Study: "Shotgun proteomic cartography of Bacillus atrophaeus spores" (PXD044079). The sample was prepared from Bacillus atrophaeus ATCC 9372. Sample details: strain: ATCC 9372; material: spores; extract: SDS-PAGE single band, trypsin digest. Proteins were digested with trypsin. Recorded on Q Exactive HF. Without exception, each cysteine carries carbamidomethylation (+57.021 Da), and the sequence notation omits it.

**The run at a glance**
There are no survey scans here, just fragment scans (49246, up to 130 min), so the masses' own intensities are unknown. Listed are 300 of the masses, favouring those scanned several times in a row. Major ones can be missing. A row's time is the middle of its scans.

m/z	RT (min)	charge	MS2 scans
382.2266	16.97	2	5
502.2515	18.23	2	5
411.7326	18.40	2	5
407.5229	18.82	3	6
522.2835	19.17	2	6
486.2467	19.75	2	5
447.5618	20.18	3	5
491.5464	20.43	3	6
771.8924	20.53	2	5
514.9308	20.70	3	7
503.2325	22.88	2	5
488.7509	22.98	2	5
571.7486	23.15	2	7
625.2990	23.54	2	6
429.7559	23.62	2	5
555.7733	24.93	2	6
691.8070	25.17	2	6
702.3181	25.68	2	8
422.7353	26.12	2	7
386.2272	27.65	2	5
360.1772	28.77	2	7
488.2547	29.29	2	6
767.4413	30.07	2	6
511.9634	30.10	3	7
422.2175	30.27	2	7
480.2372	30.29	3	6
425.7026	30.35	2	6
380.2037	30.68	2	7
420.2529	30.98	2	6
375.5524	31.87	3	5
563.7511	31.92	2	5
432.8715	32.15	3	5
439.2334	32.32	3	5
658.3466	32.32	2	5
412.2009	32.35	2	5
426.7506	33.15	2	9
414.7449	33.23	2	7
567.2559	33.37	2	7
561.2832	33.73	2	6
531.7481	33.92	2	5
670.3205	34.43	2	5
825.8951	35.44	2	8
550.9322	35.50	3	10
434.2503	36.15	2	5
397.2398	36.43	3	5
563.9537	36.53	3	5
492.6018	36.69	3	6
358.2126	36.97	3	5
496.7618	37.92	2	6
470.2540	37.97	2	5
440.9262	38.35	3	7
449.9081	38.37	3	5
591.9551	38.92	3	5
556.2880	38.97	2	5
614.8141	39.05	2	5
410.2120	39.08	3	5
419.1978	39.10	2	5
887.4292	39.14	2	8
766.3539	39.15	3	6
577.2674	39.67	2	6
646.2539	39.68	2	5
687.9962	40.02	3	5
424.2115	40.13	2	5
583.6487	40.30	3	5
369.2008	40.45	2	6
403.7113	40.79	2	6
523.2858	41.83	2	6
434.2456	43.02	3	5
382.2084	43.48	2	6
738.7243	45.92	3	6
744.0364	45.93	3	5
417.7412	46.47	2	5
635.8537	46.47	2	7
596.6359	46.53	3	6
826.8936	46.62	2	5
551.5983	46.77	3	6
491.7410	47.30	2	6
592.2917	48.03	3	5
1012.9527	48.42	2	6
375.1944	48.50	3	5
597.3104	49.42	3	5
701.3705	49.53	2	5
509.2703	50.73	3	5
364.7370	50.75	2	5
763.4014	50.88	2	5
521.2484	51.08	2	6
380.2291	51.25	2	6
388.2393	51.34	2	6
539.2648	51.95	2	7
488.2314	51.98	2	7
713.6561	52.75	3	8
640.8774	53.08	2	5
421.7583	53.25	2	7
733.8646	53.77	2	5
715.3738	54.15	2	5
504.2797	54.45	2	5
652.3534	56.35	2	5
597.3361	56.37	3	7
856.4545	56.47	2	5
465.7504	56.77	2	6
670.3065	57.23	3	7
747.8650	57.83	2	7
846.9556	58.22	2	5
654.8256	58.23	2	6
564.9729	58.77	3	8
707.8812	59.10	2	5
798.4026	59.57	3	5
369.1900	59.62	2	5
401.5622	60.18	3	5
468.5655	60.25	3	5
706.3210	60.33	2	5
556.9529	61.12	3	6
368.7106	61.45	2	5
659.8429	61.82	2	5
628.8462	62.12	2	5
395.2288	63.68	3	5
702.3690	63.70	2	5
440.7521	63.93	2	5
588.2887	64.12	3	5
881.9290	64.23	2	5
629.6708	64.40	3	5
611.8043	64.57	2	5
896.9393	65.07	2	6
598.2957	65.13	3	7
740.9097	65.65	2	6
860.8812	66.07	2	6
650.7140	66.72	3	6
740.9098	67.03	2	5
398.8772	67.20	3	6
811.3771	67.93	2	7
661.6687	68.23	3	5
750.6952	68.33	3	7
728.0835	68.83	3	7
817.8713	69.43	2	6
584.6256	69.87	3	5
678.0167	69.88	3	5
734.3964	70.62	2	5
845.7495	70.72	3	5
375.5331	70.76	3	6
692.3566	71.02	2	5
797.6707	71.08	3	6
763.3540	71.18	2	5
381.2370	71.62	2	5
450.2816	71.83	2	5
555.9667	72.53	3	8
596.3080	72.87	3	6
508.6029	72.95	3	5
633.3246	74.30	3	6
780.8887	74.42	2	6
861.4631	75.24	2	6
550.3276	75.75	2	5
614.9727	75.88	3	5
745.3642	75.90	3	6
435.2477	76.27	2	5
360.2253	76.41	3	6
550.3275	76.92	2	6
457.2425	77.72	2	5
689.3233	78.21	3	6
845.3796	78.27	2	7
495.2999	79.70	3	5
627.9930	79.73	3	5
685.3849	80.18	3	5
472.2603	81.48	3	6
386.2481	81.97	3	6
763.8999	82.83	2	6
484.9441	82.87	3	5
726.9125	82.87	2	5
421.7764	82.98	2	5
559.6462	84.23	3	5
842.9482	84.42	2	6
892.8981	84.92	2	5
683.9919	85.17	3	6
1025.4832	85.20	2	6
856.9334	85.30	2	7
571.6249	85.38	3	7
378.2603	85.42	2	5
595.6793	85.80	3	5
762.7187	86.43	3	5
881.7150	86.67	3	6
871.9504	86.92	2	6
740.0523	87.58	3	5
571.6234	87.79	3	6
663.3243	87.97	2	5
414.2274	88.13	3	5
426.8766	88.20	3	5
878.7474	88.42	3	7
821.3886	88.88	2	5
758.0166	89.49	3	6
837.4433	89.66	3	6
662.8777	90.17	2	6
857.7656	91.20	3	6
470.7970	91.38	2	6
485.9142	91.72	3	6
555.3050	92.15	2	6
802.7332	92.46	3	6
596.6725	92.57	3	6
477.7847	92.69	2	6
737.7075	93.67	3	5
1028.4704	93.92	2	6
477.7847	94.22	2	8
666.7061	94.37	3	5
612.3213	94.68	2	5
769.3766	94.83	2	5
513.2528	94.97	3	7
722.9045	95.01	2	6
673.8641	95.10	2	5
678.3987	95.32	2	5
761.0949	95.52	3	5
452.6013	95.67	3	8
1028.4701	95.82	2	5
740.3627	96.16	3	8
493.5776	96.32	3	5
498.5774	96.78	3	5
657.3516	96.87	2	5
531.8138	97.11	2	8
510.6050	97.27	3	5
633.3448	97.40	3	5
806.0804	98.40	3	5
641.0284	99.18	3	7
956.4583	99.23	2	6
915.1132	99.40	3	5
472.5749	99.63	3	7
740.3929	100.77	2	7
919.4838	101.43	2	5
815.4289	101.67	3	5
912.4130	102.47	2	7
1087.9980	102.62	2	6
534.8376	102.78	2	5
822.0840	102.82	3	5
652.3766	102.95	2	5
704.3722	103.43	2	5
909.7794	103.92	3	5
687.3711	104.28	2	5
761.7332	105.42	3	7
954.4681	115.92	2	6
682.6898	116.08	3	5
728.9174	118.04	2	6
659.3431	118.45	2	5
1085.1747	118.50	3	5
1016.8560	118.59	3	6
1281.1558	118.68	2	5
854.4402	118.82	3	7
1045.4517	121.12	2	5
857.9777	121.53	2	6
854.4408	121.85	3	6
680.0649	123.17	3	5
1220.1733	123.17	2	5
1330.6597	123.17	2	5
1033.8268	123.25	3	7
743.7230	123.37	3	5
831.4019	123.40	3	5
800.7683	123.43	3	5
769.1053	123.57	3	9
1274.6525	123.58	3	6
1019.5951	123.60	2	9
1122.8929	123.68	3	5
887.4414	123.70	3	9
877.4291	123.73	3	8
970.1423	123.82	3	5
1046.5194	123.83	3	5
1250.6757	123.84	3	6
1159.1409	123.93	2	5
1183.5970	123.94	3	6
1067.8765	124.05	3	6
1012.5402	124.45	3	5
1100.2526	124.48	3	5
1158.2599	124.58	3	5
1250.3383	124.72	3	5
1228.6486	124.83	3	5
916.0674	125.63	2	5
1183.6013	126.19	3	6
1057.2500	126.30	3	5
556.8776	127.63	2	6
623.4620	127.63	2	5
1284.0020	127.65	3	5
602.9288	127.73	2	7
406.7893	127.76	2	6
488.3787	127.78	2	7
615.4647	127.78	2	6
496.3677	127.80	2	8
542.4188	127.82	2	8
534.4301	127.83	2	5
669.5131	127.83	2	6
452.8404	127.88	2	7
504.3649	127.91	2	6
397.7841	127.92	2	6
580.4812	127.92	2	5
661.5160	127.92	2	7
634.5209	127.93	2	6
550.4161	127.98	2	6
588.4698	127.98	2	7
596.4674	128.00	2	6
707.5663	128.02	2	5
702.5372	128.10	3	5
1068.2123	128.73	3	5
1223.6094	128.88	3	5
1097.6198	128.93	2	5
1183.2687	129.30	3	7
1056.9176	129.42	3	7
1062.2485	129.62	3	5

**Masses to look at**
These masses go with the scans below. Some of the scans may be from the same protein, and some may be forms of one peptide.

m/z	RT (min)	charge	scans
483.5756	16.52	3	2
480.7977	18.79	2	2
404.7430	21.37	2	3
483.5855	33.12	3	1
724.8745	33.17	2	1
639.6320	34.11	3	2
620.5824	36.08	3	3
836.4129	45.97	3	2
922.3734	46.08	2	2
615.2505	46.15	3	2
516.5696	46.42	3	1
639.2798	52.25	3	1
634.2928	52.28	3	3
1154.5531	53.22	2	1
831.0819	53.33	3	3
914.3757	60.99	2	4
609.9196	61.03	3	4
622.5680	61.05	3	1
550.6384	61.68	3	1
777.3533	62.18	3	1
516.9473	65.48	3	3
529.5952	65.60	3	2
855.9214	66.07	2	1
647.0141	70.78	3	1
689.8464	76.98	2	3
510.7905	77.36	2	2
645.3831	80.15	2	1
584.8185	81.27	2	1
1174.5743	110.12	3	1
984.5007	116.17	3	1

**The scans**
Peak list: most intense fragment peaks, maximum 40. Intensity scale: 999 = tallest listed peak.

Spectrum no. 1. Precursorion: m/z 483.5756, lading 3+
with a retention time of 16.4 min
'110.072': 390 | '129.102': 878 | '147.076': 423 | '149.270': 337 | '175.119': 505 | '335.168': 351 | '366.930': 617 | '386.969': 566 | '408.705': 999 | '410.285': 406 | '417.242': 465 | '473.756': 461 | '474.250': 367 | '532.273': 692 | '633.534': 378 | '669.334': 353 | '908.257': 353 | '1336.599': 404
Putative peptide: SSSKKDFHDIER (confidence 90%)
Protein: Short chain dehydrogenase (BATR1942_13765, A0ABM5M0I0)
Marked peaks:
- imm. H, 110.072
- a2, 147.076
- y1, 175.119
- y5²⁺, 335.168
- y6²⁺, 408.705
- y3, 417.242
- y4, 532.273
- y5, 669.334

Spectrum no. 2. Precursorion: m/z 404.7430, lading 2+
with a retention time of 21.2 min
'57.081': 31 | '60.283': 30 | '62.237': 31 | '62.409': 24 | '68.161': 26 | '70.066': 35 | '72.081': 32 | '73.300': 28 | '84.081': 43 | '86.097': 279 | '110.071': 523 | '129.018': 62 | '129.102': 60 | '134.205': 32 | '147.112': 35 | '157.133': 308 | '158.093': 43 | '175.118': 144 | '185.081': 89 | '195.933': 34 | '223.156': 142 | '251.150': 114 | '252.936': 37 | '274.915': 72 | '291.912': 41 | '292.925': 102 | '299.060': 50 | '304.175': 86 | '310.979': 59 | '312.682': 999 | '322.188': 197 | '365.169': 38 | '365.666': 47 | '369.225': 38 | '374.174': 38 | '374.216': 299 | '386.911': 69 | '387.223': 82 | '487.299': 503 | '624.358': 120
Putative peptide: ALHIQAR (confidence 99%)
Protein: FMN dependent NADH:quinone oxidoreductase (azoR, A0ABM5M1B0)
Marked peaks:
- imm. L/I, 86.097
- imm. H, 110.071
- a2, 157.133
- y1-NH3, 158.093
- y1, 175.118
- LH-CO internal, 223.156
- LH internal, 251.150
- b3-H2O, 304.175
- y5²⁺, 312.682
- b3, 322.188
- y6²⁺, 369.225
- y3, 374.216
- y4, 487.299
- y5, 624.358

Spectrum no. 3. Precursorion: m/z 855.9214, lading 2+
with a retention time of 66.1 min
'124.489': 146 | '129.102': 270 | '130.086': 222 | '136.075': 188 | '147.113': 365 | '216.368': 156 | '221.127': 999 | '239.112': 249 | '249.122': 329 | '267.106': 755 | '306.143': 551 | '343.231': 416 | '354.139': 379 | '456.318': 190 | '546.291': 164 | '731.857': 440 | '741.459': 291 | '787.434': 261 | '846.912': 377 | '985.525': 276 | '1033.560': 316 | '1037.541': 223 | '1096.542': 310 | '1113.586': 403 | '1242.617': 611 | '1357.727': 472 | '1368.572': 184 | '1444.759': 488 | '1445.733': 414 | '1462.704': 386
Putative peptide: TFGYEQEDERLPVK (confidence 99%)
Protein: Short chain dehydrogenase (BATR1942_13765, A0ABM5M0I0)
Marked peaks:
- y1-H2O, 129.102
- y1-NH3, 130.086
- imm. Y, 136.075
- y1, 147.113
- a2, 221.127
- b2, 249.122
- b3, 306.143
- y3, 343.231
- y4, 456.318
- y12²⁺, 731.857
- y6, 741.459
- prec-H2O²⁺, 846.912
- y8, 985.525
- y9-NH3, 1096.542
- y9, 1113.586
- y10, 1242.617
- y12, 1462.704

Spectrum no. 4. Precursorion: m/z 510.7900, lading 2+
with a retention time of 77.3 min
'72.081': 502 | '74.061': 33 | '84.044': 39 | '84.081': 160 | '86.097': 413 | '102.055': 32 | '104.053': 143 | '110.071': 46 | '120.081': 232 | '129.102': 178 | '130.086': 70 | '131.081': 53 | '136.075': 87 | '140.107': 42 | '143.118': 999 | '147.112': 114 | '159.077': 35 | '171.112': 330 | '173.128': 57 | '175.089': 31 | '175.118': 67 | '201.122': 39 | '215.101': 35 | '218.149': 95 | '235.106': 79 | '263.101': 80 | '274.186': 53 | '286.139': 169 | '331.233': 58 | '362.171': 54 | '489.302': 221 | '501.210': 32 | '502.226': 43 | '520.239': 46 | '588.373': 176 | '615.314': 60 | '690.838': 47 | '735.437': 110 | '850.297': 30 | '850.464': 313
Putative peptide: AVDFVGTIAK (confidence 99%)
Protein: ATP-dependent RNA helicase DbpA (dbpA, A0ABN3ZFV8)
Marked peaks:
- imm. V, 72.081
- imm. T, 74.061
- imm. K-NH3, 84.081
- imm. L/I, 86.097
- imm. F, 120.081
- y1-H2O, 129.102
- y1-NH3, 130.086
- GT-CO internal, 131.081
- a2, 143.118
- y1, 147.112
- GT internal, 159.077
- b2, 171.112
- y2-NH3, 201.122
- VD internal, 215.101
- y2, 218.149
- DF-CO internal, 235.106
- DF internal, 263.101
- b3, 286.139
- y3, 331.233
- VDF internal, 362.171
- y5, 489.302
- y6, 588.373
- y7, 735.437
- y8, 850.464

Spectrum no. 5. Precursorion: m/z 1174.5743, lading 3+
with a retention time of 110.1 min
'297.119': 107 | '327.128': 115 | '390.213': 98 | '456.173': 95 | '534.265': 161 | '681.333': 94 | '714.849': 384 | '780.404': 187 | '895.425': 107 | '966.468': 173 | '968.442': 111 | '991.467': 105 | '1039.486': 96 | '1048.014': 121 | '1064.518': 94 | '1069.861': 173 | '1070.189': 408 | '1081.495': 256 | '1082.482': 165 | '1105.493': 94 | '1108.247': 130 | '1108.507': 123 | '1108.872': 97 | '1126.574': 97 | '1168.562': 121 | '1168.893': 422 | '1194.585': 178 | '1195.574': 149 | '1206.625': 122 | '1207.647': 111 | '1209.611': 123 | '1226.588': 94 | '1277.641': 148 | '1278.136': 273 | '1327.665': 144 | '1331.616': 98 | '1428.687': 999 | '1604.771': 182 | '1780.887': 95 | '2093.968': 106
Putative peptide: EANPNDEVVHIDLYKENIPHIDADVFSGWGK (confidence 90%)
Protein: FMN dependent NADH:quinone oxidoreductase (azoR, A0ABM5M1B0)
Marked peaks:
- b3-H2O, 297.119
- PND internal, 327.128
- y3, 390.213
- PNDE internal, 456.173
- y5, 534.265
- y6, 681.333
- y13²⁺, 714.849
- y7, 780.404
- y8, 895.425
- y9, 966.468
- b9, 968.442
- y28³⁺, 1069.861
- y28³⁺ 13C, 1070.189
- y10, 1081.495
- b10, 1105.493
- prec-H2O³⁺, 1168.562
- prec-NH3³⁺, 1168.893
- y11, 1194.585
- y22²⁺, 1277.641
- y22²⁺ 13C, 1278.136
- y13, 1428.687

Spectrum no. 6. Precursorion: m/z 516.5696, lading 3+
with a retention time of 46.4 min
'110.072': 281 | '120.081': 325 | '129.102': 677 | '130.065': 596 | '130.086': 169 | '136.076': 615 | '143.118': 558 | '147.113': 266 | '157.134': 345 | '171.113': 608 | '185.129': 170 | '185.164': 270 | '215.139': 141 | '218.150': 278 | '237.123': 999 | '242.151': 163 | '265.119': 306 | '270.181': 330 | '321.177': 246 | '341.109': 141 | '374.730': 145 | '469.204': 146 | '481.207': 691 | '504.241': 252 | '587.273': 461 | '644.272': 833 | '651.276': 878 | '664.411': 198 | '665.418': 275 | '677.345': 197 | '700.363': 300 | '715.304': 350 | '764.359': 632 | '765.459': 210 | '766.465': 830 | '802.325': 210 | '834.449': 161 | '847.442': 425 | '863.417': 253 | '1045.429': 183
Putative peptide: NPYKGWSAYCSSK (confidence 99%)
Protein: Short chain dehydrogenase (BATR1942_13765, A0ABM5M0I0)
Marked peaks:
- y1-H2O, 129.102
- y1-NH3, 130.086
- imm. Y, 136.076
- y1, 147.113
- y3, 321.177
- y4, 481.207
- y10²⁺, 587.273
- y5, 644.272
- y6, 715.304
- y7, 802.325
- y9, 1045.429

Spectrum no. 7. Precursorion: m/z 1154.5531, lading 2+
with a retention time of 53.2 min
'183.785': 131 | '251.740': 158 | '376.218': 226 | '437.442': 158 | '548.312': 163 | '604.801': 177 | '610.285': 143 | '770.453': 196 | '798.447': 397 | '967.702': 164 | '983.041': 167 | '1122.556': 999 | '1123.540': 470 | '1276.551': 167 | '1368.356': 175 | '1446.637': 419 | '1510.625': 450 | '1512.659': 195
Putative peptide: VLYITAHPHDEATSYSM(ox)ATGK (confidence 60%) / something else (confidence 40%)
Protein: FMN dependent NADH:quinone oxidoreductase (azoR, A0ABM5M1B0), if the peptide is right
Marked peaks:
- b3, 376.218
- y6, 610.285
- a7, 770.453
- b7, 798.447
- y12, 1276.551
- y14-CH4SO, 1446.637
- y14, 1510.625

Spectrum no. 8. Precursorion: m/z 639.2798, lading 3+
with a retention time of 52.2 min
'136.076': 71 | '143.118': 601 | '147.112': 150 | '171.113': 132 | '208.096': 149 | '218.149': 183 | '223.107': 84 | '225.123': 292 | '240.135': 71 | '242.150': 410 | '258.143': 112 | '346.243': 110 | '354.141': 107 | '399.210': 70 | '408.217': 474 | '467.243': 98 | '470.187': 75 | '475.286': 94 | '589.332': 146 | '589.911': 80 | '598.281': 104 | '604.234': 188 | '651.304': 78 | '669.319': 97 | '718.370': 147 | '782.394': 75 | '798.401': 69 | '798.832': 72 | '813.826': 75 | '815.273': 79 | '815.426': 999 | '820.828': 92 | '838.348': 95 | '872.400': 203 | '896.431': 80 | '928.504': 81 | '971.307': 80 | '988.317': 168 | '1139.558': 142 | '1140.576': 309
Putative peptide: LQSGSGFEELPENEKAK with an iron(III) ion in place of three protons (+52.911 Da) (unlocalised) (confidence 90%)
Protein: FMN dependent NADH:quinone oxidoreductase (azoR, A0ABM5M1B0)
Marked peaks:
- y1, 147.112
- y2, 218.149
- b2-NH3, 225.123
- EK-H2O internal, 240.135
- b2, 242.150
- EK internal, 258.143
- y3, 346.243
- y7-H2O²⁺, 399.210
- y7²⁺, 408.217
- PENE internal, 470.187
- y4, 475.286
- y5, 589.332
- PENEK internal, 598.281
- PENEKA internal, 669.319
- y6, 718.370
- y7-NH3, 798.401
- y7, 815.426
- y8, 928.504
- b9, 988.317

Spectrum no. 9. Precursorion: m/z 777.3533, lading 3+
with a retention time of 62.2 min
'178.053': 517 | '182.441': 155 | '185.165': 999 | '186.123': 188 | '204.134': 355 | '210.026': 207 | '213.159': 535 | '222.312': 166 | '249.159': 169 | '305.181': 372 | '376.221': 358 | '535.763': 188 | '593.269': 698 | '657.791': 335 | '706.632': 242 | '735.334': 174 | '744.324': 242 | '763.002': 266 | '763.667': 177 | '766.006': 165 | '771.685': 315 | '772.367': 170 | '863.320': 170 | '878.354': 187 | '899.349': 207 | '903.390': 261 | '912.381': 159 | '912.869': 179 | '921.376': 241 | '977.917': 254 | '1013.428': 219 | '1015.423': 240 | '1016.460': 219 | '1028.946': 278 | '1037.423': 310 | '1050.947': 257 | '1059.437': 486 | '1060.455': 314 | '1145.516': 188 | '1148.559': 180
Putative peptide: VLYITAHPHDEATSYSMATGK with a calcium ion in place of two protons (+37.947 Da); the site is not settled (confidence 40%) / something else (confidence 60%)
Protein: FMN dependent NADH:quinone oxidoreductase (azoR, A0ABM5M1B0), if the peptide is right
Marked peaks:
- a2, 185.165
- y2-H2O, 186.123
- y2, 204.134
- b2, 213.159
- y3, 305.181
- b3, 376.221
- b10²⁺, 593.269
- b11²⁺, 657.791
- y19³⁺, 706.632
- y20³⁺, 744.324
- prec-NH3³⁺, 771.685
- b16-H2O²⁺, 903.390
- b16²⁺, 912.381
- y17-NH3²⁺, 912.869
- y17²⁺, 921.376
- b17²⁺, 977.917
- b18²⁺, 1013.428
- y10, 1016.460
- y19-NH3²⁺, 1050.947
- y19²⁺, 1059.437
- y11, 1145.516

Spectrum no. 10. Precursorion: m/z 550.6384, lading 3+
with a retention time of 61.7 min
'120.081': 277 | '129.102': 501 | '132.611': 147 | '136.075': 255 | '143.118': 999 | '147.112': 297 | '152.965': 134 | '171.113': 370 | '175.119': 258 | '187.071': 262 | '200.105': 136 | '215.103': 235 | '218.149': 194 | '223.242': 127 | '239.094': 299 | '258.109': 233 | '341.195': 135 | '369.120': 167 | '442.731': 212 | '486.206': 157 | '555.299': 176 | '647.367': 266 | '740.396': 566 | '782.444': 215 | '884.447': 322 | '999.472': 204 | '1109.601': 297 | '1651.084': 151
Putative peptide: GLGEAIAQQALEKGHK (confidence 90%)
Protein: Short chain dehydrogenase (BATR1942_13765, A0ABM5M0I0)
Marked peaks:
- y1-H2O, 129.102
- a2, 143.118
- y1, 147.112
- b2, 171.113
- GE internal, 187.071
- GEA internal, 258.109
- y3, 341.195
- y10²⁺, 555.299
- y12²⁺, 647.367
- b8, 740.396
- y7, 782.444
- y10, 1109.601

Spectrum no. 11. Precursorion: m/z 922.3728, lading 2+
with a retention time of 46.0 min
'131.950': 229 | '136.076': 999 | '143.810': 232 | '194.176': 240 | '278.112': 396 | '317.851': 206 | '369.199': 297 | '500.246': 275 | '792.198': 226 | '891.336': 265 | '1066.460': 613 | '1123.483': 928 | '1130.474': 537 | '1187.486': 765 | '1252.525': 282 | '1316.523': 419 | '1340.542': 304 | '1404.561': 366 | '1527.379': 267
Putative peptide: GGYYSEGPAADM(ox)EMGHR (confidence 85%) / GGYYSEGPAADMEM(ox)GHR (confidence 5%)
The doubt is over which residue is modified.
Protein: FMN dependent NADH:quinone oxidoreductase (azoR, A0ABM5M1B0)
Marked peaks for the leading candidate:
- imm. Y, 136.076
- b3, 278.112
- y3, 369.199
- y4, 500.246
- y7, 891.336
- y11-CH4SO, 1123.483
- y10, 1130.474
- y11, 1187.486
- y12-CH4SO, 1252.525
- y12, 1316.523

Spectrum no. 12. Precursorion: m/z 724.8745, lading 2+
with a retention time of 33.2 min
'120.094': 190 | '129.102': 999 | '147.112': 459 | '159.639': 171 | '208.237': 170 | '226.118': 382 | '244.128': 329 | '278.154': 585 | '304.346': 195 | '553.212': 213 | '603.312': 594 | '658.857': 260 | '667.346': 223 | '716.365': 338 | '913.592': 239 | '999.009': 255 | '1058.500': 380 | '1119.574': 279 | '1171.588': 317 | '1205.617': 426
Putative peptide: DKSEQLNKDIMK (confidence 90%)
Protein: ATP-dependent RNA helicase DbpA (dbpA, A0ABN3ZFV8)
Marked peaks:
- y1-H2O, 129.102
- y1, 147.112
- b2-H2O, 226.118
- b2, 244.128
- y2, 278.154
- y10²⁺, 603.312
- prec-NH3²⁺, 716.365
- b9, 1058.500
- b10, 1171.588
- y10, 1205.617

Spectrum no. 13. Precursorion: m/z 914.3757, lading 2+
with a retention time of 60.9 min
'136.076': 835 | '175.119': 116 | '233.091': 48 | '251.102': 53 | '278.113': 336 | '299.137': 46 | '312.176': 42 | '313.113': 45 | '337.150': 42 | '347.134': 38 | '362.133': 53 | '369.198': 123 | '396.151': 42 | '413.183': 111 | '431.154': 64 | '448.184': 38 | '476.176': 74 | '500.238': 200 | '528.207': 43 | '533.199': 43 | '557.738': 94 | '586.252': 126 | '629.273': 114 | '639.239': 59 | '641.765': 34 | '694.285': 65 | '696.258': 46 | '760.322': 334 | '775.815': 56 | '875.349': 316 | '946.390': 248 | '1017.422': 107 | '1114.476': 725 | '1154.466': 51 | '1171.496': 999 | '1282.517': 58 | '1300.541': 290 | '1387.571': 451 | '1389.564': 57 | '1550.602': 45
Relative to scan 11, the neutral mass is about 15.99 Da lighter. Shared peaks include that scan's b3, y3 and y4. Shifted by that mass: scan 11's y7 to 875.349, y10 to 1114.476, y11 to 1171.496, y12 to 1300.541.
Putative peptide: GGYYSEGPAADMEMGHR (confidence 99%)
Protein: FMN dependent NADH:quinone oxidoreductase (azoR, A0ABM5M1B0)
Marked peaks:
- imm. Y, 136.076
- y1, 175.119
- YS-H2O internal, 233.091
- YS internal, 251.102
- b3, 278.113
- y2, 312.176
- y3, 369.198
- y4, 500.238
- b5, 528.207
- y10²⁺, 557.738
- y11²⁺, 586.252
- b6-H2O, 639.239
- y12-H2O²⁺, 641.765
- y13²⁺, 694.285
- b7-H2O, 696.258
- y6, 760.322
- y14²⁺, 775.815
- y7, 875.349
- y8, 946.390
- y9, 1017.422
- y10, 1114.476
- y11-NH3, 1154.466
- y11, 1171.496
- y12-H2O, 1282.517
- y12, 1300.541
- y13, 1387.571

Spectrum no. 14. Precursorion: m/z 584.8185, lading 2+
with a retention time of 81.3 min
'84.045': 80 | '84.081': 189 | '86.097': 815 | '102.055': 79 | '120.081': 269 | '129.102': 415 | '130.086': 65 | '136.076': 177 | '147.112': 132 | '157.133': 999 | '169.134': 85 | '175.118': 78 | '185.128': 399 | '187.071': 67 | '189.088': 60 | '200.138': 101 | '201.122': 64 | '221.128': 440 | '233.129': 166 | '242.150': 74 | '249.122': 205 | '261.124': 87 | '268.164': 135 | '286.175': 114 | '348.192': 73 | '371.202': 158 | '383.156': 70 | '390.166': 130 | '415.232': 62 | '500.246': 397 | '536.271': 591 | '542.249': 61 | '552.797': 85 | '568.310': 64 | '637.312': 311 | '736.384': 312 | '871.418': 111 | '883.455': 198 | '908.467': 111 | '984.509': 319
Putative peptide: AITFVTPYEK (confidence 99%)
Protein: ATP-dependent RNA helicase DbpA (dbpA, A0ABN3ZFV8)
Marked peaks:
- imm. E-H2O, 84.045
- imm. K-NH3, 84.081
- imm. L/I, 86.097
- imm. E, 102.055
- imm. F, 120.081
- y1-H2O, 129.102
- y1-NH3, 130.086
- imm. Y, 136.076
- y1, 147.112
- a2, 157.133
- b2, 185.128
- VT internal, 201.122
- TF-CO internal, 221.128
- PY-CO internal, 233.129
- TF internal, 249.122
- PY internal, 261.124
- b3-H2O, 268.164
- b3, 286.175
- TFV internal, 348.192
- PYE internal, 390.166
- b4-H2O, 415.232
- y4, 536.271
- y5, 637.312
- y6, 736.384
- y7, 883.455
- y8, 984.509

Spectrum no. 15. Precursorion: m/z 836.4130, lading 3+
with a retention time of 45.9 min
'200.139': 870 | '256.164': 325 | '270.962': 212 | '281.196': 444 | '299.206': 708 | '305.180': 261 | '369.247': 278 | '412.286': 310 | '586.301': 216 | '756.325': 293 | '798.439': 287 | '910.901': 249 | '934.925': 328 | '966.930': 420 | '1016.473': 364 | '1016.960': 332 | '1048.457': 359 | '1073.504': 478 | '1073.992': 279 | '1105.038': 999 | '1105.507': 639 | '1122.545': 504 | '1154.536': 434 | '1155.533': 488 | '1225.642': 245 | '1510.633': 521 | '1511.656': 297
Putative peptide: AKVLYITAHPHDEATSYSM(ox)ATGK (confidence 90%)
Protein: FMN dependent NADH:quinone oxidoreductase (azoR, A0ABM5M1B0)
Marked peaks:
- b2, 200.139
- b3-H2O, 281.196
- b3, 299.206
- y3, 305.180
- b4, 412.286
- y7-NH3, 756.325
- y18²⁺, 966.930
- y19²⁺, 1048.457
- y21-CH4SO²⁺, 1122.545
- y21²⁺, 1154.536
- y14, 1510.633

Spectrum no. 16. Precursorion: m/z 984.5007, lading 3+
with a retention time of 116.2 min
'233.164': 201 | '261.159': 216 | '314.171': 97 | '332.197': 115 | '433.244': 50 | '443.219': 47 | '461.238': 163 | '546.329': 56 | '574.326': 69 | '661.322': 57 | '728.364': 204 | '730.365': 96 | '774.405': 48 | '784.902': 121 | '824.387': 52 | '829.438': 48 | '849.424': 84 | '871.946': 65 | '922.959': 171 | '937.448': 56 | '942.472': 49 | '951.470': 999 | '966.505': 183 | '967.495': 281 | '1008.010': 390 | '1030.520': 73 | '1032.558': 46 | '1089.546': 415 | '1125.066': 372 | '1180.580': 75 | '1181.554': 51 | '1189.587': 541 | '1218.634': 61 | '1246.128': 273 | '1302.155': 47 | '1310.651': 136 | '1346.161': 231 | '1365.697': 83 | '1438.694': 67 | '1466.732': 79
Putative peptide: FLAEIEAYIGFEIPQAEAPSREEVSR (confidence 99%)
Protein: ATP-dependent RNA helicase DbpA (dbpA, A0ABN3ZFV8)
Marked peaks:
- a2, 233.164
- b2, 261.159
- LAE internal, 314.171
- b3, 332.197
- a4, 433.244
- b4, 461.238
- a5, 546.329
- b5, 574.326
- y13²⁺, 728.364
- b7, 774.405
- y14²⁺, 784.902
- y15²⁺, 849.424
- y16²⁺, 922.959
- y8-NH3, 942.472
- y17²⁺, 951.470
- y18²⁺, 1008.010
- y9, 1030.520
- y19²⁺, 1089.546
- y20²⁺, 1125.066
- y21-H2O²⁺, 1180.580
- y21²⁺, 1189.587
- y22²⁺, 1246.128
- y23-NH3²⁺, 1302.155
- y23²⁺, 1310.651
- y24²⁺, 1346.161
- y13-NH3, 1438.694

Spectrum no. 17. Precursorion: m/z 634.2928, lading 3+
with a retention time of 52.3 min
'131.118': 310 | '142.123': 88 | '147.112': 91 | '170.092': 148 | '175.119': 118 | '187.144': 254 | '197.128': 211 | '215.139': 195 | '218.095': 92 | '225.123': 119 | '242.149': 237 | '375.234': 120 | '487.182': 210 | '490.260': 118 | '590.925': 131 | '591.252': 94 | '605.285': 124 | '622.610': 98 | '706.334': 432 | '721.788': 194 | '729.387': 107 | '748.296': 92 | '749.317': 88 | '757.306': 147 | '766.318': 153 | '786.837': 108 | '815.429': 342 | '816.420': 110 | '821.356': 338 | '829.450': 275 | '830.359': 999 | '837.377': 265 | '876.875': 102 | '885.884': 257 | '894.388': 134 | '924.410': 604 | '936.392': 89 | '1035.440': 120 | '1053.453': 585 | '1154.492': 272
Putative peptide: LQSGSGFEELPENEKAK plus a calcium ion in place of two protons (+37.947 Da), site not determined (confidence 40%) / something else (confidence 60%)
Protein: FMN dependent NADH:quinone oxidoreductase (azoR, A0ABM5M1B0), if the peptide is right
Marked peaks:
- y1, 147.112
- b2-NH3, 225.123
- b2, 242.149
- y14²⁺, 786.837
- y7, 815.429
- y15-H2O²⁺, 821.356
- y15²⁺, 830.359
- y16-NH3²⁺, 885.884
- y16²⁺, 894.388

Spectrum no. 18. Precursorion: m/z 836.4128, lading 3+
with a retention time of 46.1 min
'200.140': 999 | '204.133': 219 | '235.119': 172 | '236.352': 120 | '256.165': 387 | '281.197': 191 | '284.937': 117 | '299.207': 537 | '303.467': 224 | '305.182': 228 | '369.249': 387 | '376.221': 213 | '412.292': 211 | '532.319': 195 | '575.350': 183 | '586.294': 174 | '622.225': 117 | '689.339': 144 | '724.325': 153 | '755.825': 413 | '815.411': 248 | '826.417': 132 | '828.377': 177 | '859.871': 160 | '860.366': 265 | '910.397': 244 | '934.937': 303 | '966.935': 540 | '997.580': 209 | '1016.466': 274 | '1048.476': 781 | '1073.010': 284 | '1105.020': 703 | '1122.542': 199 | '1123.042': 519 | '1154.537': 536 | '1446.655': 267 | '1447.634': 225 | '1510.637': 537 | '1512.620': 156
Same precursor as scan 15 and at about the same time. The peaks in common include that scan's b2, b3, b4, y3, y14, y18²⁺, y19²⁺ and y21²⁺.
Putative peptide: AKVLYITAHPHDEATSYSM(ox)ATGK (confidence 99%)
Protein: FMN dependent NADH:quinone oxidoreductase (azoR, A0ABM5M1B0)
Marked peaks:
- b2, 200.140
- y2, 204.133
- HP internal, 235.119
- b3-H2O, 281.197
- b3, 299.207
- y3, 305.182
- y4, 376.221
- b4, 412.292
- b5, 575.350
- y14²⁺, 755.825
- b15-H2O²⁺, 815.411
- y16²⁺, 859.871
- y8, 860.366
- y17²⁺, 910.397
- y18-CH4SO²⁺, 934.937
- y18²⁺, 966.935
- b9, 997.580
- y19-CH4SO²⁺, 1016.466
- y19²⁺, 1048.476
- y20-CH4SO²⁺, 1073.010
- y20²⁺, 1105.020
- y21-CH4SO²⁺, 1122.542
- y21-CH4SO²⁺ 13C, 1123.042
- y21²⁺, 1154.537
- y14-CH4SO, 1446.655
- y14, 1510.637

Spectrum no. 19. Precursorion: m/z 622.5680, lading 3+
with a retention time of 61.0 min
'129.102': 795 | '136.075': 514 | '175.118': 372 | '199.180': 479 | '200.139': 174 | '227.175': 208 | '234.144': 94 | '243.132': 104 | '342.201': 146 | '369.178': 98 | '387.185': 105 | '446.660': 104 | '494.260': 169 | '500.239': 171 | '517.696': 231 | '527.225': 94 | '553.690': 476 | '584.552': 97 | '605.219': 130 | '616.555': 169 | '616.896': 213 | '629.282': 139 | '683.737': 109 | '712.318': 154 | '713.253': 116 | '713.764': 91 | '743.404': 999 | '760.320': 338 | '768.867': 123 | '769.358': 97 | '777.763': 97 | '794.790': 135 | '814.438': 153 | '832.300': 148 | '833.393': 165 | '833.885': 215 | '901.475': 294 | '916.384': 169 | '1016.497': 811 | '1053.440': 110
Putative peptide: GGYYSEGPAADMEMGHR plus a calcium ion in place of two protons (+37.947 Da), site not determined (confidence 40%) / something else (confidence 60%)
Protein: FMN dependent NADH:quinone oxidoreductase (azoR, A0ABM5M1B0), if the peptide is right
Marked peaks:
- imm. Y, 136.075
- y1, 175.118
- y4, 500.239
- y15³⁺, 584.552
- y11²⁺, 605.219
- prec-H2O³⁺, 616.555
- prec-NH3³⁺, 616.896
- y5, 629.282
- y13²⁺, 713.253
- y6, 760.320
- y14²⁺, 794.790

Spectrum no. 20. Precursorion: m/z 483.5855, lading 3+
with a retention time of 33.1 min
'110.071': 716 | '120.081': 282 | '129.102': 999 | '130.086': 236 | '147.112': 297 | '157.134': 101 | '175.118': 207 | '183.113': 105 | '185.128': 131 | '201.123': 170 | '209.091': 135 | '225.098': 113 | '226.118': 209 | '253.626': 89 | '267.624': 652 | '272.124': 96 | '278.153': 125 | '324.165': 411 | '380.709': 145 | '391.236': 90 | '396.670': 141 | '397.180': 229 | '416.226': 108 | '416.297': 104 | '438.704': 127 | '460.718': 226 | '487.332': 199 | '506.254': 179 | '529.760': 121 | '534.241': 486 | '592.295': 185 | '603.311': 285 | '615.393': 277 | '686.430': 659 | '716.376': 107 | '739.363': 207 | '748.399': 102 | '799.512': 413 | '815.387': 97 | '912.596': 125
Same neutral mass as scan 12, at another charge and at about the same time. Shared peaks include scan 12's y1, y2 and y10²⁺.
Putative peptide: DKSEQLNKDIMK (confidence 99%)
Protein: ATP-dependent RNA helicase DbpA (dbpA, A0ABN3ZFV8)
Marked peaks:
- y1-H2O, 129.102
- y1-NH3, 130.086
- y1, 147.112
- b2-H2O, 226.118
- y2, 278.153
- y3, 391.236
- b9²⁺, 529.760
- y10²⁺, 603.311
- y6, 748.399
- b7, 815.387
Probably mixed in: HSTAHLLAQAIKR (3+), giving y1 175.118, b2 225.098, b4 397.180, y3 416.297, y4 487.332, b5 534.241, y5 615.393, y6 686.430, y7 799.512, y8 912.596

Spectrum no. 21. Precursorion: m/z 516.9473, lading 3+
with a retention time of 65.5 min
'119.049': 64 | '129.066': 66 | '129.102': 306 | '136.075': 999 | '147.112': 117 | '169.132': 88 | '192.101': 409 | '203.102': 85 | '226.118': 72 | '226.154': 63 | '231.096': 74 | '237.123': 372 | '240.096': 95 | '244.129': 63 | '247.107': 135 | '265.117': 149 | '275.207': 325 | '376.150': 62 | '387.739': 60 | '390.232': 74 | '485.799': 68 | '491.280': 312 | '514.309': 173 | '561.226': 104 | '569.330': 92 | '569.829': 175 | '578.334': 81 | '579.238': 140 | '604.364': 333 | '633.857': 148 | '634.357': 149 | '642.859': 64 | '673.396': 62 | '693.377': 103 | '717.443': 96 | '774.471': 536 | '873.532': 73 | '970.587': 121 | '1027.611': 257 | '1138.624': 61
Putative peptide: YTEQGPVGLLTDKK (confidence 99%)
Protein: FMN dependent NADH:quinone oxidoreductase (azoR, A0ABM5M1B0)
Marked peaks:
- y1-H2O, 129.102
- imm. Y, 136.075
- y1, 147.112
- TE-CO internal, 203.102
- TE internal, 231.096
- a2, 237.123
- DK internal, 244.129
- b2-H2O, 247.107
- b2, 265.117
- y2, 275.207
- b3-H2O, 376.150
- y7²⁺, 387.739
- y3, 390.232
- y9²⁺, 485.799
- y4, 491.280
- y10²⁺, 514.309
- b5-H2O, 561.226
- y11-H2O²⁺, 569.330
- y11-NH3²⁺, 569.829
- y11²⁺, 578.334
- b5, 579.238
- y5, 604.364
- y12-H2O²⁺, 633.857
- y12-H2O²⁺ 13C, 634.357
- y12²⁺, 642.859
- y13²⁺, 693.377
- y6, 717.443
- y7, 774.471
- y8, 873.532
- y9, 970.587
- y10, 1027.611

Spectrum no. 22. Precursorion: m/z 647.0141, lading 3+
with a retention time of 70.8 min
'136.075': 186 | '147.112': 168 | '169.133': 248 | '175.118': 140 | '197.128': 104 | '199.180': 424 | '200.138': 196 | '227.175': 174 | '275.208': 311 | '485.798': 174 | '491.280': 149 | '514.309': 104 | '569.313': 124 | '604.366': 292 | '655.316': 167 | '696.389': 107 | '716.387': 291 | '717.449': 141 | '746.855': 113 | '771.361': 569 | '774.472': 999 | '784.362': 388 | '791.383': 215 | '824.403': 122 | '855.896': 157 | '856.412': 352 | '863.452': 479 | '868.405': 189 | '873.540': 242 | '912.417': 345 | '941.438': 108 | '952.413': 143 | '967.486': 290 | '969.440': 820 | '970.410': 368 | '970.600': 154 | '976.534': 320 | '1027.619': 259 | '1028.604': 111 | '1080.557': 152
Against scan 21, this peptide measures about 390.20 Da heavier. Recurring here: that scan's y5, y6, y7, y8, y9, y9²⁺, y10 and y10²⁺. Moved by the same mass: that scan's b2 to 655.316 (b5 here), b5 to 969.440 (b8 here).
Putative peptide: SFRYTEQGPVGLLTDKK (confidence 99%)
Protein: FMN dependent NADH:quinone oxidoreductase (azoR, A0ABM5M1B0)
Marked peaks:
- imm. Y, 136.075
- y1, 147.112
- PV-CO internal, 169.133
- PV internal, 197.128
- LL-CO internal, 199.180
- LL internal, 227.175
- y2, 275.208
- y9²⁺, 485.798
- y4, 491.280
- y10²⁺, 514.309
- y5, 604.366
- b5, 655.316
- y6, 717.449
- y7, 774.472
- b6, 784.362
- b15-NH3²⁺, 824.403
- y8, 873.540
- b7, 912.417
- b8-NH3, 952.413
- b8, 969.440
- y9, 970.600
- y10, 1027.619

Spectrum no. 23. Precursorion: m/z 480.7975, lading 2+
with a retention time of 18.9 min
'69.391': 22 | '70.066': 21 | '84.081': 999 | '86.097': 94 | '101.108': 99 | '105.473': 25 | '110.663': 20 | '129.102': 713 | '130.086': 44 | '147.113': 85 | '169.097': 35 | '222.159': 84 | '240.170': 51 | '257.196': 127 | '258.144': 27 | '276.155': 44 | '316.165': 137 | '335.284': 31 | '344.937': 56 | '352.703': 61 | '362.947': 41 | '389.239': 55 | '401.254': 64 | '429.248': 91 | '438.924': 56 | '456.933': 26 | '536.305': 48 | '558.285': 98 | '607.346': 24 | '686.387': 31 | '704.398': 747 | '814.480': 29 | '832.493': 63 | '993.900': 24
Putative peptide: KKPAFLEK (confidence 99%)
Protein: ATP-dependent RNA helicase DbpA (dbpA, A0ABN3ZFV8)
Marked peaks:
- imm. P, 70.066
- imm. K-NH3, 84.081
- imm. L/I, 86.097
- a1, 101.108
- y1-H2O, 129.102
- y1-NH3, 130.086
- y1, 147.113
- b2-NH3, 240.170
- b2, 257.196
- y2-H2O, 258.144
- y2, 276.155
- PAF internal, 316.165
- y6²⁺, 352.703
- y3, 389.239
- PAFL internal, 429.248
- y4, 536.305
- y5, 607.346
- y6-H2O, 686.387
- y6, 704.398
- b7, 814.480
- y7, 832.493

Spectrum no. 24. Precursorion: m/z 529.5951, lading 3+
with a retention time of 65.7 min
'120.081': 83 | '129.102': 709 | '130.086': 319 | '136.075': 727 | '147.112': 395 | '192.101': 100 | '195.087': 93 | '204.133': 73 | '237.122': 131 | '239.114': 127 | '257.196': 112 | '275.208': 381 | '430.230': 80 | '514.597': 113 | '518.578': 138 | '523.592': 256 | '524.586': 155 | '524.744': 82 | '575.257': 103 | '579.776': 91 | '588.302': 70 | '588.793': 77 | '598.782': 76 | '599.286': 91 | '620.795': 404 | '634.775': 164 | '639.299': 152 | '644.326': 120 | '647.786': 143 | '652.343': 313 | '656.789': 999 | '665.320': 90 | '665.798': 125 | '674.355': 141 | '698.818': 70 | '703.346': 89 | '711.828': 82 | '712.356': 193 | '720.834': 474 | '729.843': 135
Putative peptide: YTEQGPVGLLTDKK and a calcium ion in place of two protons (+37.947 Da), position not fixed by the fragments (confidence 25%) / something else (confidence 75%)
Protein: FMN dependent NADH:quinone oxidoreductase (azoR, A0ABM5M1B0), if the peptide is right
Marked peaks:
- y1-H2O, 129.102
- y1-NH3, 130.086
- imm. Y, 136.075
- y1, 147.112
- a2, 237.122
- y2-H2O, 257.196
- y2, 275.208
- prec-H2O³⁺, 523.592
- y11-H2O²⁺, 588.302
- y11-NH3²⁺, 588.793
- y13-H2O²⁺, 703.346
- b13-H2O²⁺, 711.828
- y13²⁺, 712.356
- b13²⁺, 720.834

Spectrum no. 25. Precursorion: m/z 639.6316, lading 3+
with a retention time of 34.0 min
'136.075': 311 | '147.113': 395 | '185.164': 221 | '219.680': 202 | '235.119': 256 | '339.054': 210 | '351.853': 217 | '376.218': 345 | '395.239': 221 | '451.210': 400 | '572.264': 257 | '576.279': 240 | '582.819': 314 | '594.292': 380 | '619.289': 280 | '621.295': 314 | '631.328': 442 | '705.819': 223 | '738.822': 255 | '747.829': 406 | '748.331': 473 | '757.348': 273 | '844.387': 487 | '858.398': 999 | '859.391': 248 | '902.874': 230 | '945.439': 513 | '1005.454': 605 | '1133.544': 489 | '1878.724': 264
Putative peptide: ITAHPHDEATSYSMATGK (confidence 99%)
Protein: FMN dependent NADH:quinone oxidoreductase (azoR, A0ABM5M1B0)
Marked peaks:
- imm. Y, 136.075
- y1, 147.113
- HP internal, 235.119
- y4, 376.218
- b8²⁺, 451.210
- y6-H2O, 576.279
- y6, 594.292
- b13²⁺, 705.819
- y14-H2O²⁺, 738.822
- y14²⁺, 747.829
- y14²⁺ 13C, 748.331
- y7, 757.348
- y8, 844.387
- y9, 945.439

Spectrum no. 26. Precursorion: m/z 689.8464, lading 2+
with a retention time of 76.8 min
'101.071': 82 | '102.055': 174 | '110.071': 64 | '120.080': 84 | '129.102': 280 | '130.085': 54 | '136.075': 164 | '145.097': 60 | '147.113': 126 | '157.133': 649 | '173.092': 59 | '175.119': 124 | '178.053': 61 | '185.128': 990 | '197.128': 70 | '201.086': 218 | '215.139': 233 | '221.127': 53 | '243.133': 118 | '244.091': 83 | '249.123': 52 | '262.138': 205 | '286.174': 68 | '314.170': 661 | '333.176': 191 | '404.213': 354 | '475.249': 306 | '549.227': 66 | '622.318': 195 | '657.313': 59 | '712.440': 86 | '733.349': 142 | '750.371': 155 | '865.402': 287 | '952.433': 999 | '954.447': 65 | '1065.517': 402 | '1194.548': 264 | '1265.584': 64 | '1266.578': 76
Putative peptide: LAELSDQFAAADK (confidence 99%)
Protein: FMN dependent NADH:quinone oxidoreductase (azoR, A0ABM5M1B0)
Marked peaks:
- imm. Q, 101.071
- imm. E, 102.055
- imm. F, 120.080
- y1-H2O, 129.102
- y1-NH3, 130.085
- y1, 147.113
- a2, 157.133
- AE-CO internal, 173.092
- b2, 185.128
- AE internal, 201.086
- EL-CO internal, 215.139
- EL internal, 243.133
- DQ internal, 244.091
- y2, 262.138
- a3, 286.174
- b3, 314.170
- y3, 333.176
- y4, 404.213
- y5, 475.249
- y6, 622.318
- y7-NH3, 733.349
- y7, 750.371
- y8, 865.402
- y9, 952.433
- y10, 1065.517

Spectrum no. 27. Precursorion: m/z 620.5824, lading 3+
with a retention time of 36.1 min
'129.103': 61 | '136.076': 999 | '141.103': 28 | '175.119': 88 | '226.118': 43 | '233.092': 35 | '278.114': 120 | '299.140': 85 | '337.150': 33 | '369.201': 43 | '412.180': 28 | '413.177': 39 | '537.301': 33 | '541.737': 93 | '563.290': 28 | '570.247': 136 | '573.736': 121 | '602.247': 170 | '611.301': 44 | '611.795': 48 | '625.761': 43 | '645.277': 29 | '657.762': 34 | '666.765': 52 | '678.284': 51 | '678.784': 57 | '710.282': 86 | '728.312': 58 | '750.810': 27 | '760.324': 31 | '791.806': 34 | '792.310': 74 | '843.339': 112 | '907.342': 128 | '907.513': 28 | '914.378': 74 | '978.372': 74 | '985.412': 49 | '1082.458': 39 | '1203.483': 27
Against scan 11, the neutral mass is about 15.99 Da heavier. Shared peaks include that scan's b3 and y3. Moved by the same mass: that scan's y7 to 907.342, y11 to 1203.483.
Putative peptide: GGYYSEGPAADM(ox)EM(ox)GHR (confidence 99%)
Protein: FMN dependent NADH:quinone oxidoreductase (azoR, A0ABM5M1B0)
Marked peaks:
- imm. Y, 136.076
- y1, 175.119
- GPA internal, 226.118
- b3, 278.114
- y3, 369.201
- y10-CH4SO²⁺, 541.737
- y11-CH4SO²⁺, 570.247
- y10²⁺, 573.736
- y11²⁺, 602.247
- y5, 645.277
- y12-H2O²⁺, 657.762
- y12²⁺, 666.765
- y13-CH4SO²⁺, 678.284
- y13-CH4SO²⁺ 13C, 678.784
- y13²⁺, 710.282
- y6-CH4SO, 728.312
- y14²⁺, 791.806
- y6, 792.310
- y7-CH4SO, 843.339
- y7, 907.342
- y8-CH4SO, 914.378
- y8, 978.372
- y9-CH4SO, 985.412
- y11, 1203.483

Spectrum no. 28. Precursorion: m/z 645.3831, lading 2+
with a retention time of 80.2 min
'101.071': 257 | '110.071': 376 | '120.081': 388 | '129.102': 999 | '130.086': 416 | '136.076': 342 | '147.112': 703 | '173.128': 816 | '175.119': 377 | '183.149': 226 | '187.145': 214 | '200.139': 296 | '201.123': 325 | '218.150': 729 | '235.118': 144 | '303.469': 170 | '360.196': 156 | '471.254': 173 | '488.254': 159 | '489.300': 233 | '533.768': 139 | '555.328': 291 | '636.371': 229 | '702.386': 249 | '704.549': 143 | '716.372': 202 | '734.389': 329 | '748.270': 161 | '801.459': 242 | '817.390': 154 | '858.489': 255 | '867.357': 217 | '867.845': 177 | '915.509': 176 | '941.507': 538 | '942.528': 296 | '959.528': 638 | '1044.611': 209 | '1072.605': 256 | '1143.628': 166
Against scan 4, the neutral mass is about 269.19 Da heavier. The peaks in common include scan 4's y1, y2 and y5. Moved by the same mass: scan 4's b3 to 555.328 (b5 here).
Putative peptide: IRAVDFVGTIAK (confidence 99%)
Protein: ATP-dependent RNA helicase DbpA (dbpA, A0ABN3ZFV8)
Marked peaks:
- imm. F, 120.081
- y1-H2O, 129.102
- y1-NH3, 130.086
- y1, 147.112
- y2-H2O, 200.139
- y2-NH3, 201.123
- y2, 218.150
- y5, 489.300
- b5, 555.328
- prec-H2O²⁺, 636.371
- b6, 702.386
- b7, 801.459
- b8, 858.489
- b9-H2O, 941.507
- b9, 959.528
- a10, 1044.611
- b10, 1072.605

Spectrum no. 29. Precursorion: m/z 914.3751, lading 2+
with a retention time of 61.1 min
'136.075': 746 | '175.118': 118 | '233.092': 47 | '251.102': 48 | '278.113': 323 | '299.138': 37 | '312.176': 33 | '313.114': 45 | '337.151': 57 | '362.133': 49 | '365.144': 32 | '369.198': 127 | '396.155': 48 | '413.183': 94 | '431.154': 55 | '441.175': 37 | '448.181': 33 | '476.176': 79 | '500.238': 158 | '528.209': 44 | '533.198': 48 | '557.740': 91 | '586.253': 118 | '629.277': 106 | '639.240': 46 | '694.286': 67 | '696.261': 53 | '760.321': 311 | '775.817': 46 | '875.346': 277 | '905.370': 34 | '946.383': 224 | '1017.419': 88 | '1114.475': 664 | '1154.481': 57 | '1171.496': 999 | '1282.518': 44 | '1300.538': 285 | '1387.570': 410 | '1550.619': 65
Same precursor as scan 13 and at about the same time. The peaks in common include that scan's y10, y10²⁺, y11, y11²⁺, y12, y13, y13²⁺ and y14²⁺.
Putative peptide: GGYYSEGPAADMEMGHR (confidence 99%)
Protein: FMN dependent NADH:quinone oxidoreductase (azoR, A0ABM5M1B0)
Marked peaks:
- imm. Y, 136.075
- y1, 175.118
- YS-H2O internal, 233.092
- YS internal, 251.102
- b3, 278.113
- y2, 312.176
- y3, 369.198
- a4, 413.183
- b4, 441.175
- y4, 500.238
- b5, 528.209
- y10²⁺, 557.740
- y11²⁺, 586.253
- y5, 629.277
- b6-H2O, 639.240
- y13²⁺, 694.286
- b7-H2O, 696.261
- y6, 760.321
- y14²⁺, 775.817
- y7, 875.346
- prec-H2O²⁺, 905.370
- y8, 946.383
- y9, 1017.419
- y10, 1114.475
- y11, 1171.496
- y12-H2O, 1282.518
- y12, 1300.538
- y13, 1387.570
- y14, 1550.619

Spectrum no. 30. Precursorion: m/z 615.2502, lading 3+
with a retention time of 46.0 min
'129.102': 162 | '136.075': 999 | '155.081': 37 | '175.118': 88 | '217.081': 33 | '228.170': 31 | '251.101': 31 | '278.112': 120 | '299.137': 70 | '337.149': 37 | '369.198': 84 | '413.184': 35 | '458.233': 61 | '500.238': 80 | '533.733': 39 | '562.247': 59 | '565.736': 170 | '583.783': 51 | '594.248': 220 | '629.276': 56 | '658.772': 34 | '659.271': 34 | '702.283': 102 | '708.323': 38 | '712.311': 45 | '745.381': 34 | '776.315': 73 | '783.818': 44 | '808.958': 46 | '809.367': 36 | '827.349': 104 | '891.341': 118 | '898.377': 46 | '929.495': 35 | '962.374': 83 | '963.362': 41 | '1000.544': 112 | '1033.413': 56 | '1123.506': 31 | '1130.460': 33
The same neutral mass as scan 11, in a different charge state and at about the same time. The peaks in common include that scan's b3, y3, y4, y7 and y10.
Putative peptide: GGYYSEGPAADM(ox)EMGHR (confidence 99%)
Protein: FMN dependent NADH:quinone oxidoreductase (azoR, A0ABM5M1B0)
Marked peaks:
- imm. Y, 136.075
- GP internal, 155.081
- y1, 175.118
- SE internal, 217.081
- YS internal, 251.101
- b3, 278.112
- y3, 369.198
- y4, 500.238
- y11-CH4SO²⁺, 562.247
- y10²⁺, 565.736
- y11²⁺, 594.248
- y5, 629.276
- y12²⁺, 658.772
- y12²⁺ 13C, 659.271
- y13²⁺, 702.283
- y6-CH4SO, 712.311
- y6, 776.315
- y14²⁺, 783.818
- y7, 891.341
- y8-CH4SO, 898.377
- y8, 962.374
- y9, 1033.413
- y10, 1130.460

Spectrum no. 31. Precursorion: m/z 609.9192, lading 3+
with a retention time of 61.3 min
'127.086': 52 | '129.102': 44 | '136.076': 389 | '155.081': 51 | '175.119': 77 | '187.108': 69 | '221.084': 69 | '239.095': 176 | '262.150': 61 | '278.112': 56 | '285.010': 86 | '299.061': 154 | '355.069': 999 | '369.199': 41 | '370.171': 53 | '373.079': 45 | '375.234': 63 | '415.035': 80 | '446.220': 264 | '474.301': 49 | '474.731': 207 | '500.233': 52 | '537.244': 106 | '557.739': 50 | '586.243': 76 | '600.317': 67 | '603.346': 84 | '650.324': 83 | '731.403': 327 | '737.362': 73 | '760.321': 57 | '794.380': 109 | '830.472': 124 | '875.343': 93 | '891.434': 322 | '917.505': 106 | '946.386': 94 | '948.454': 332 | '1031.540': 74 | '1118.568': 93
Same neutral mass as scan 29, at another charge and at about the same time. Recurring here: scan 29's y1, y3, y4, y6, y7, y8, y10²⁺ and y11²⁺.
Putative peptide: GGYYSEGPAADMEMGHR (confidence 99%)
Protein: FMN dependent NADH:quinone oxidoreductase (azoR, A0ABM5M1B0)
Marked peaks:
- imm. Y, 136.076
- y1, 175.119
- b3, 278.112
- y3, 369.199
- y4, 500.233
- y10²⁺, 557.739
- y11²⁺, 586.243
- y6, 760.321
- y7, 875.343
- y8, 946.386
Probably mixed in: VGIGPGSICTTR (2+), giving y4 537.244, y5 650.324, y6 737.362, y7 794.380, y8 891.434, y9 948.454

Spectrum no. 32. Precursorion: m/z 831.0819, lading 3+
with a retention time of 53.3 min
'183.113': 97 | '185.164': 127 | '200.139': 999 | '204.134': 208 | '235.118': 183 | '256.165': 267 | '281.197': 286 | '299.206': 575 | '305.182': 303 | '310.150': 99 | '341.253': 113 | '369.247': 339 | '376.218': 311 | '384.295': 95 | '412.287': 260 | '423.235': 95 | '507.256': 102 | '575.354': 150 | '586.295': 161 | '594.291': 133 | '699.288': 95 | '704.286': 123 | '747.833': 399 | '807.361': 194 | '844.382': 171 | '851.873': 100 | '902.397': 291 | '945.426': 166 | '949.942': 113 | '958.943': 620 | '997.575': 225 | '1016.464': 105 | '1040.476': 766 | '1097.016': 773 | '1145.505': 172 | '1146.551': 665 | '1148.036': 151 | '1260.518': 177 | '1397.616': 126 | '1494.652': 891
Against scan 18, the neutral mass is about 15.99 Da lighter. Shared peaks include that scan's b2, b3, b4, b5, b9, y2, y3 and y4. Moved by the same mass, divided by the ion's charge: scan 18's y8 to 844.382, y14 to 1494.652, y14²⁺ to 747.833, y16²⁺ to 851.873, y17²⁺ to 902.397.
Putative peptide: AKVLYITAHPHDEATSYSMATGK (confidence 99%)
Protein: FMN dependent NADH:quinone oxidoreductase (azoR, A0ABM5M1B0)
Marked peaks:
- b2-NH3, 183.113
- b2, 200.139
- y2, 204.134
- HP internal, 235.118
- b3-H2O, 281.197
- b3, 299.206
- y3, 305.182
- TAH internal, 310.150
- KVL internal, 341.253
- y4, 376.218
- a4, 384.295
- b4, 412.287
- ITAH internal, 423.235
- y5, 507.256
- b5, 575.354
- y6, 594.291
- y14²⁺, 747.833
- y15-H2O²⁺, 807.361
- y8, 844.382
- y16²⁺, 851.873
- y17²⁺, 902.397
- y9, 945.426
- y18-H2O²⁺, 949.942
- y18²⁺, 958.943
- b9, 997.575
- y10, 1016.464
- y19²⁺, 1040.476
- y20²⁺, 1097.016
- y11, 1145.505
- y21²⁺, 1146.551
- y12, 1260.518
- y13, 1397.616
- y14, 1494.652

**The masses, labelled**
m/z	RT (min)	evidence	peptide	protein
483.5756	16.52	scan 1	SSSKKDFHDIER	Short chain dehydrogenase (A0ABM5M0I0)
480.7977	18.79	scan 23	KKPAFLEK	dbpA
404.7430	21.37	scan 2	ALHIQAR	azoR
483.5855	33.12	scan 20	DKSEQLNKDIMK	dbpA
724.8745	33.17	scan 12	DKSEQLNKDIMK	dbpA
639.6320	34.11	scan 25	ITAHPHDEATSYSMATGK	azoR
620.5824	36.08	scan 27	GGYYSEGPAADM(ox)EM(ox)GHR	azoR
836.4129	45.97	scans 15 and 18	AKVLYITAHPHDEATSYSM(ox)ATGK	azoR
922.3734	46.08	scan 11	GGYYSEGPAADM(ox)EMGHR (site uncertain)	azoR
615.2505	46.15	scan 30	GGYYSEGPAADM(ox)EMGHR	azoR
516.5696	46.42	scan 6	NPYKGWSAYCSSK	Short chain dehydrogenase (A0ABM5M0I0)
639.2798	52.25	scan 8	LQSGSGFEELPENEKAK and an iron(III) ion in place of three protons (+52.911 Da), position not fixed by the fragments	azoR
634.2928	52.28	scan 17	LQSGSGFEELPENEKAK plus a calcium ion in place of two protons (+37.947 Da), site not determined (only a guess)	azoR, if the peptide is right
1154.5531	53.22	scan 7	VLYITAHPHDEATSYSM(ox)ATGK (uncertain)	azoR, if the peptide is right
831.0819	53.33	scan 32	AKVLYITAHPHDEATSYSMATGK	azoR
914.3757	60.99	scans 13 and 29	GGYYSEGPAADMEMGHR	azoR
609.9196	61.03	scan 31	GGYYSEGPAADMEMGHR	azoR
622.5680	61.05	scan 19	GGYYSEGPAADMEMGHR with a calcium ion in place of two protons (+37.947 Da) (unlocalised) (only a guess)	azoR, if the peptide is right
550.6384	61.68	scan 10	GLGEAIAQQALEKGHK	Short chain dehydrogenase (A0ABM5M0I0)
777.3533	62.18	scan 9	VLYITAHPHDEATSYSMATGK and a calcium ion in place of two protons (+37.947 Da), position not fixed by the fragments (only a guess)	azoR, if the peptide is right
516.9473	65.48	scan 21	YTEQGPVGLLTDKK	azoR
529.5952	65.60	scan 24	YTEQGPVGLLTDKK and a calcium ion in place of two protons (+37.947 Da), position not fixed by the fragments (only a guess)	azoR, if the peptide is right
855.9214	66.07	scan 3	TFGYEQEDERLPVK	Short chain dehydrogenase (A0ABM5M0I0)
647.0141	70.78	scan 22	SFRYTEQGPVGLLTDKK	azoR
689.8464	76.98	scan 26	LAELSDQFAAADK	azoR
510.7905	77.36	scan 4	AVDFVGTIAK	dbpA
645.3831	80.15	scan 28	IRAVDFVGTIAK	dbpA
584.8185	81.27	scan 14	AITFVTPYEK	dbpA
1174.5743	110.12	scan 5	EANPNDEVVHIDLYKENIPHIDADVFSGWGK	azoR
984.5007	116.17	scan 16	FLAEIEAYIGFEIPQAEAPSREEVSR	dbpA

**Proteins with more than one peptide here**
- Scans 1, 3, 6 and 10: 4 peptides of Short chain dehydrogenase (BATR1942_13765, A0ABM5M0I0). These scans cover residues 12-27, 139-151, 160-173 and 192-203 of its 243 residues.
- Scans 2, 5, 8, 11, 13, 15, 18, 21, 22, 25, 26, 27, 29, 30, 31 and 32: 9 peptides of FMN dependent NADH:quinone oxidoreductase (azoR, A0ABM5M1B0). These scans cover residues 2-24, 32-79, 83-95 and 124-164 of its 211 residues. Scans 7, 9, 17, 19 and 24 may belong here too.
- Scans 4, 12, 14, 16, 20, 23 and 28: 6 peptides of ATP-dependent RNA helicase DbpA (dbpA, A0ABN3ZFV8). These scans cover residues 342-351, 353-386, 396-407 and 418-429 of its 481 residues.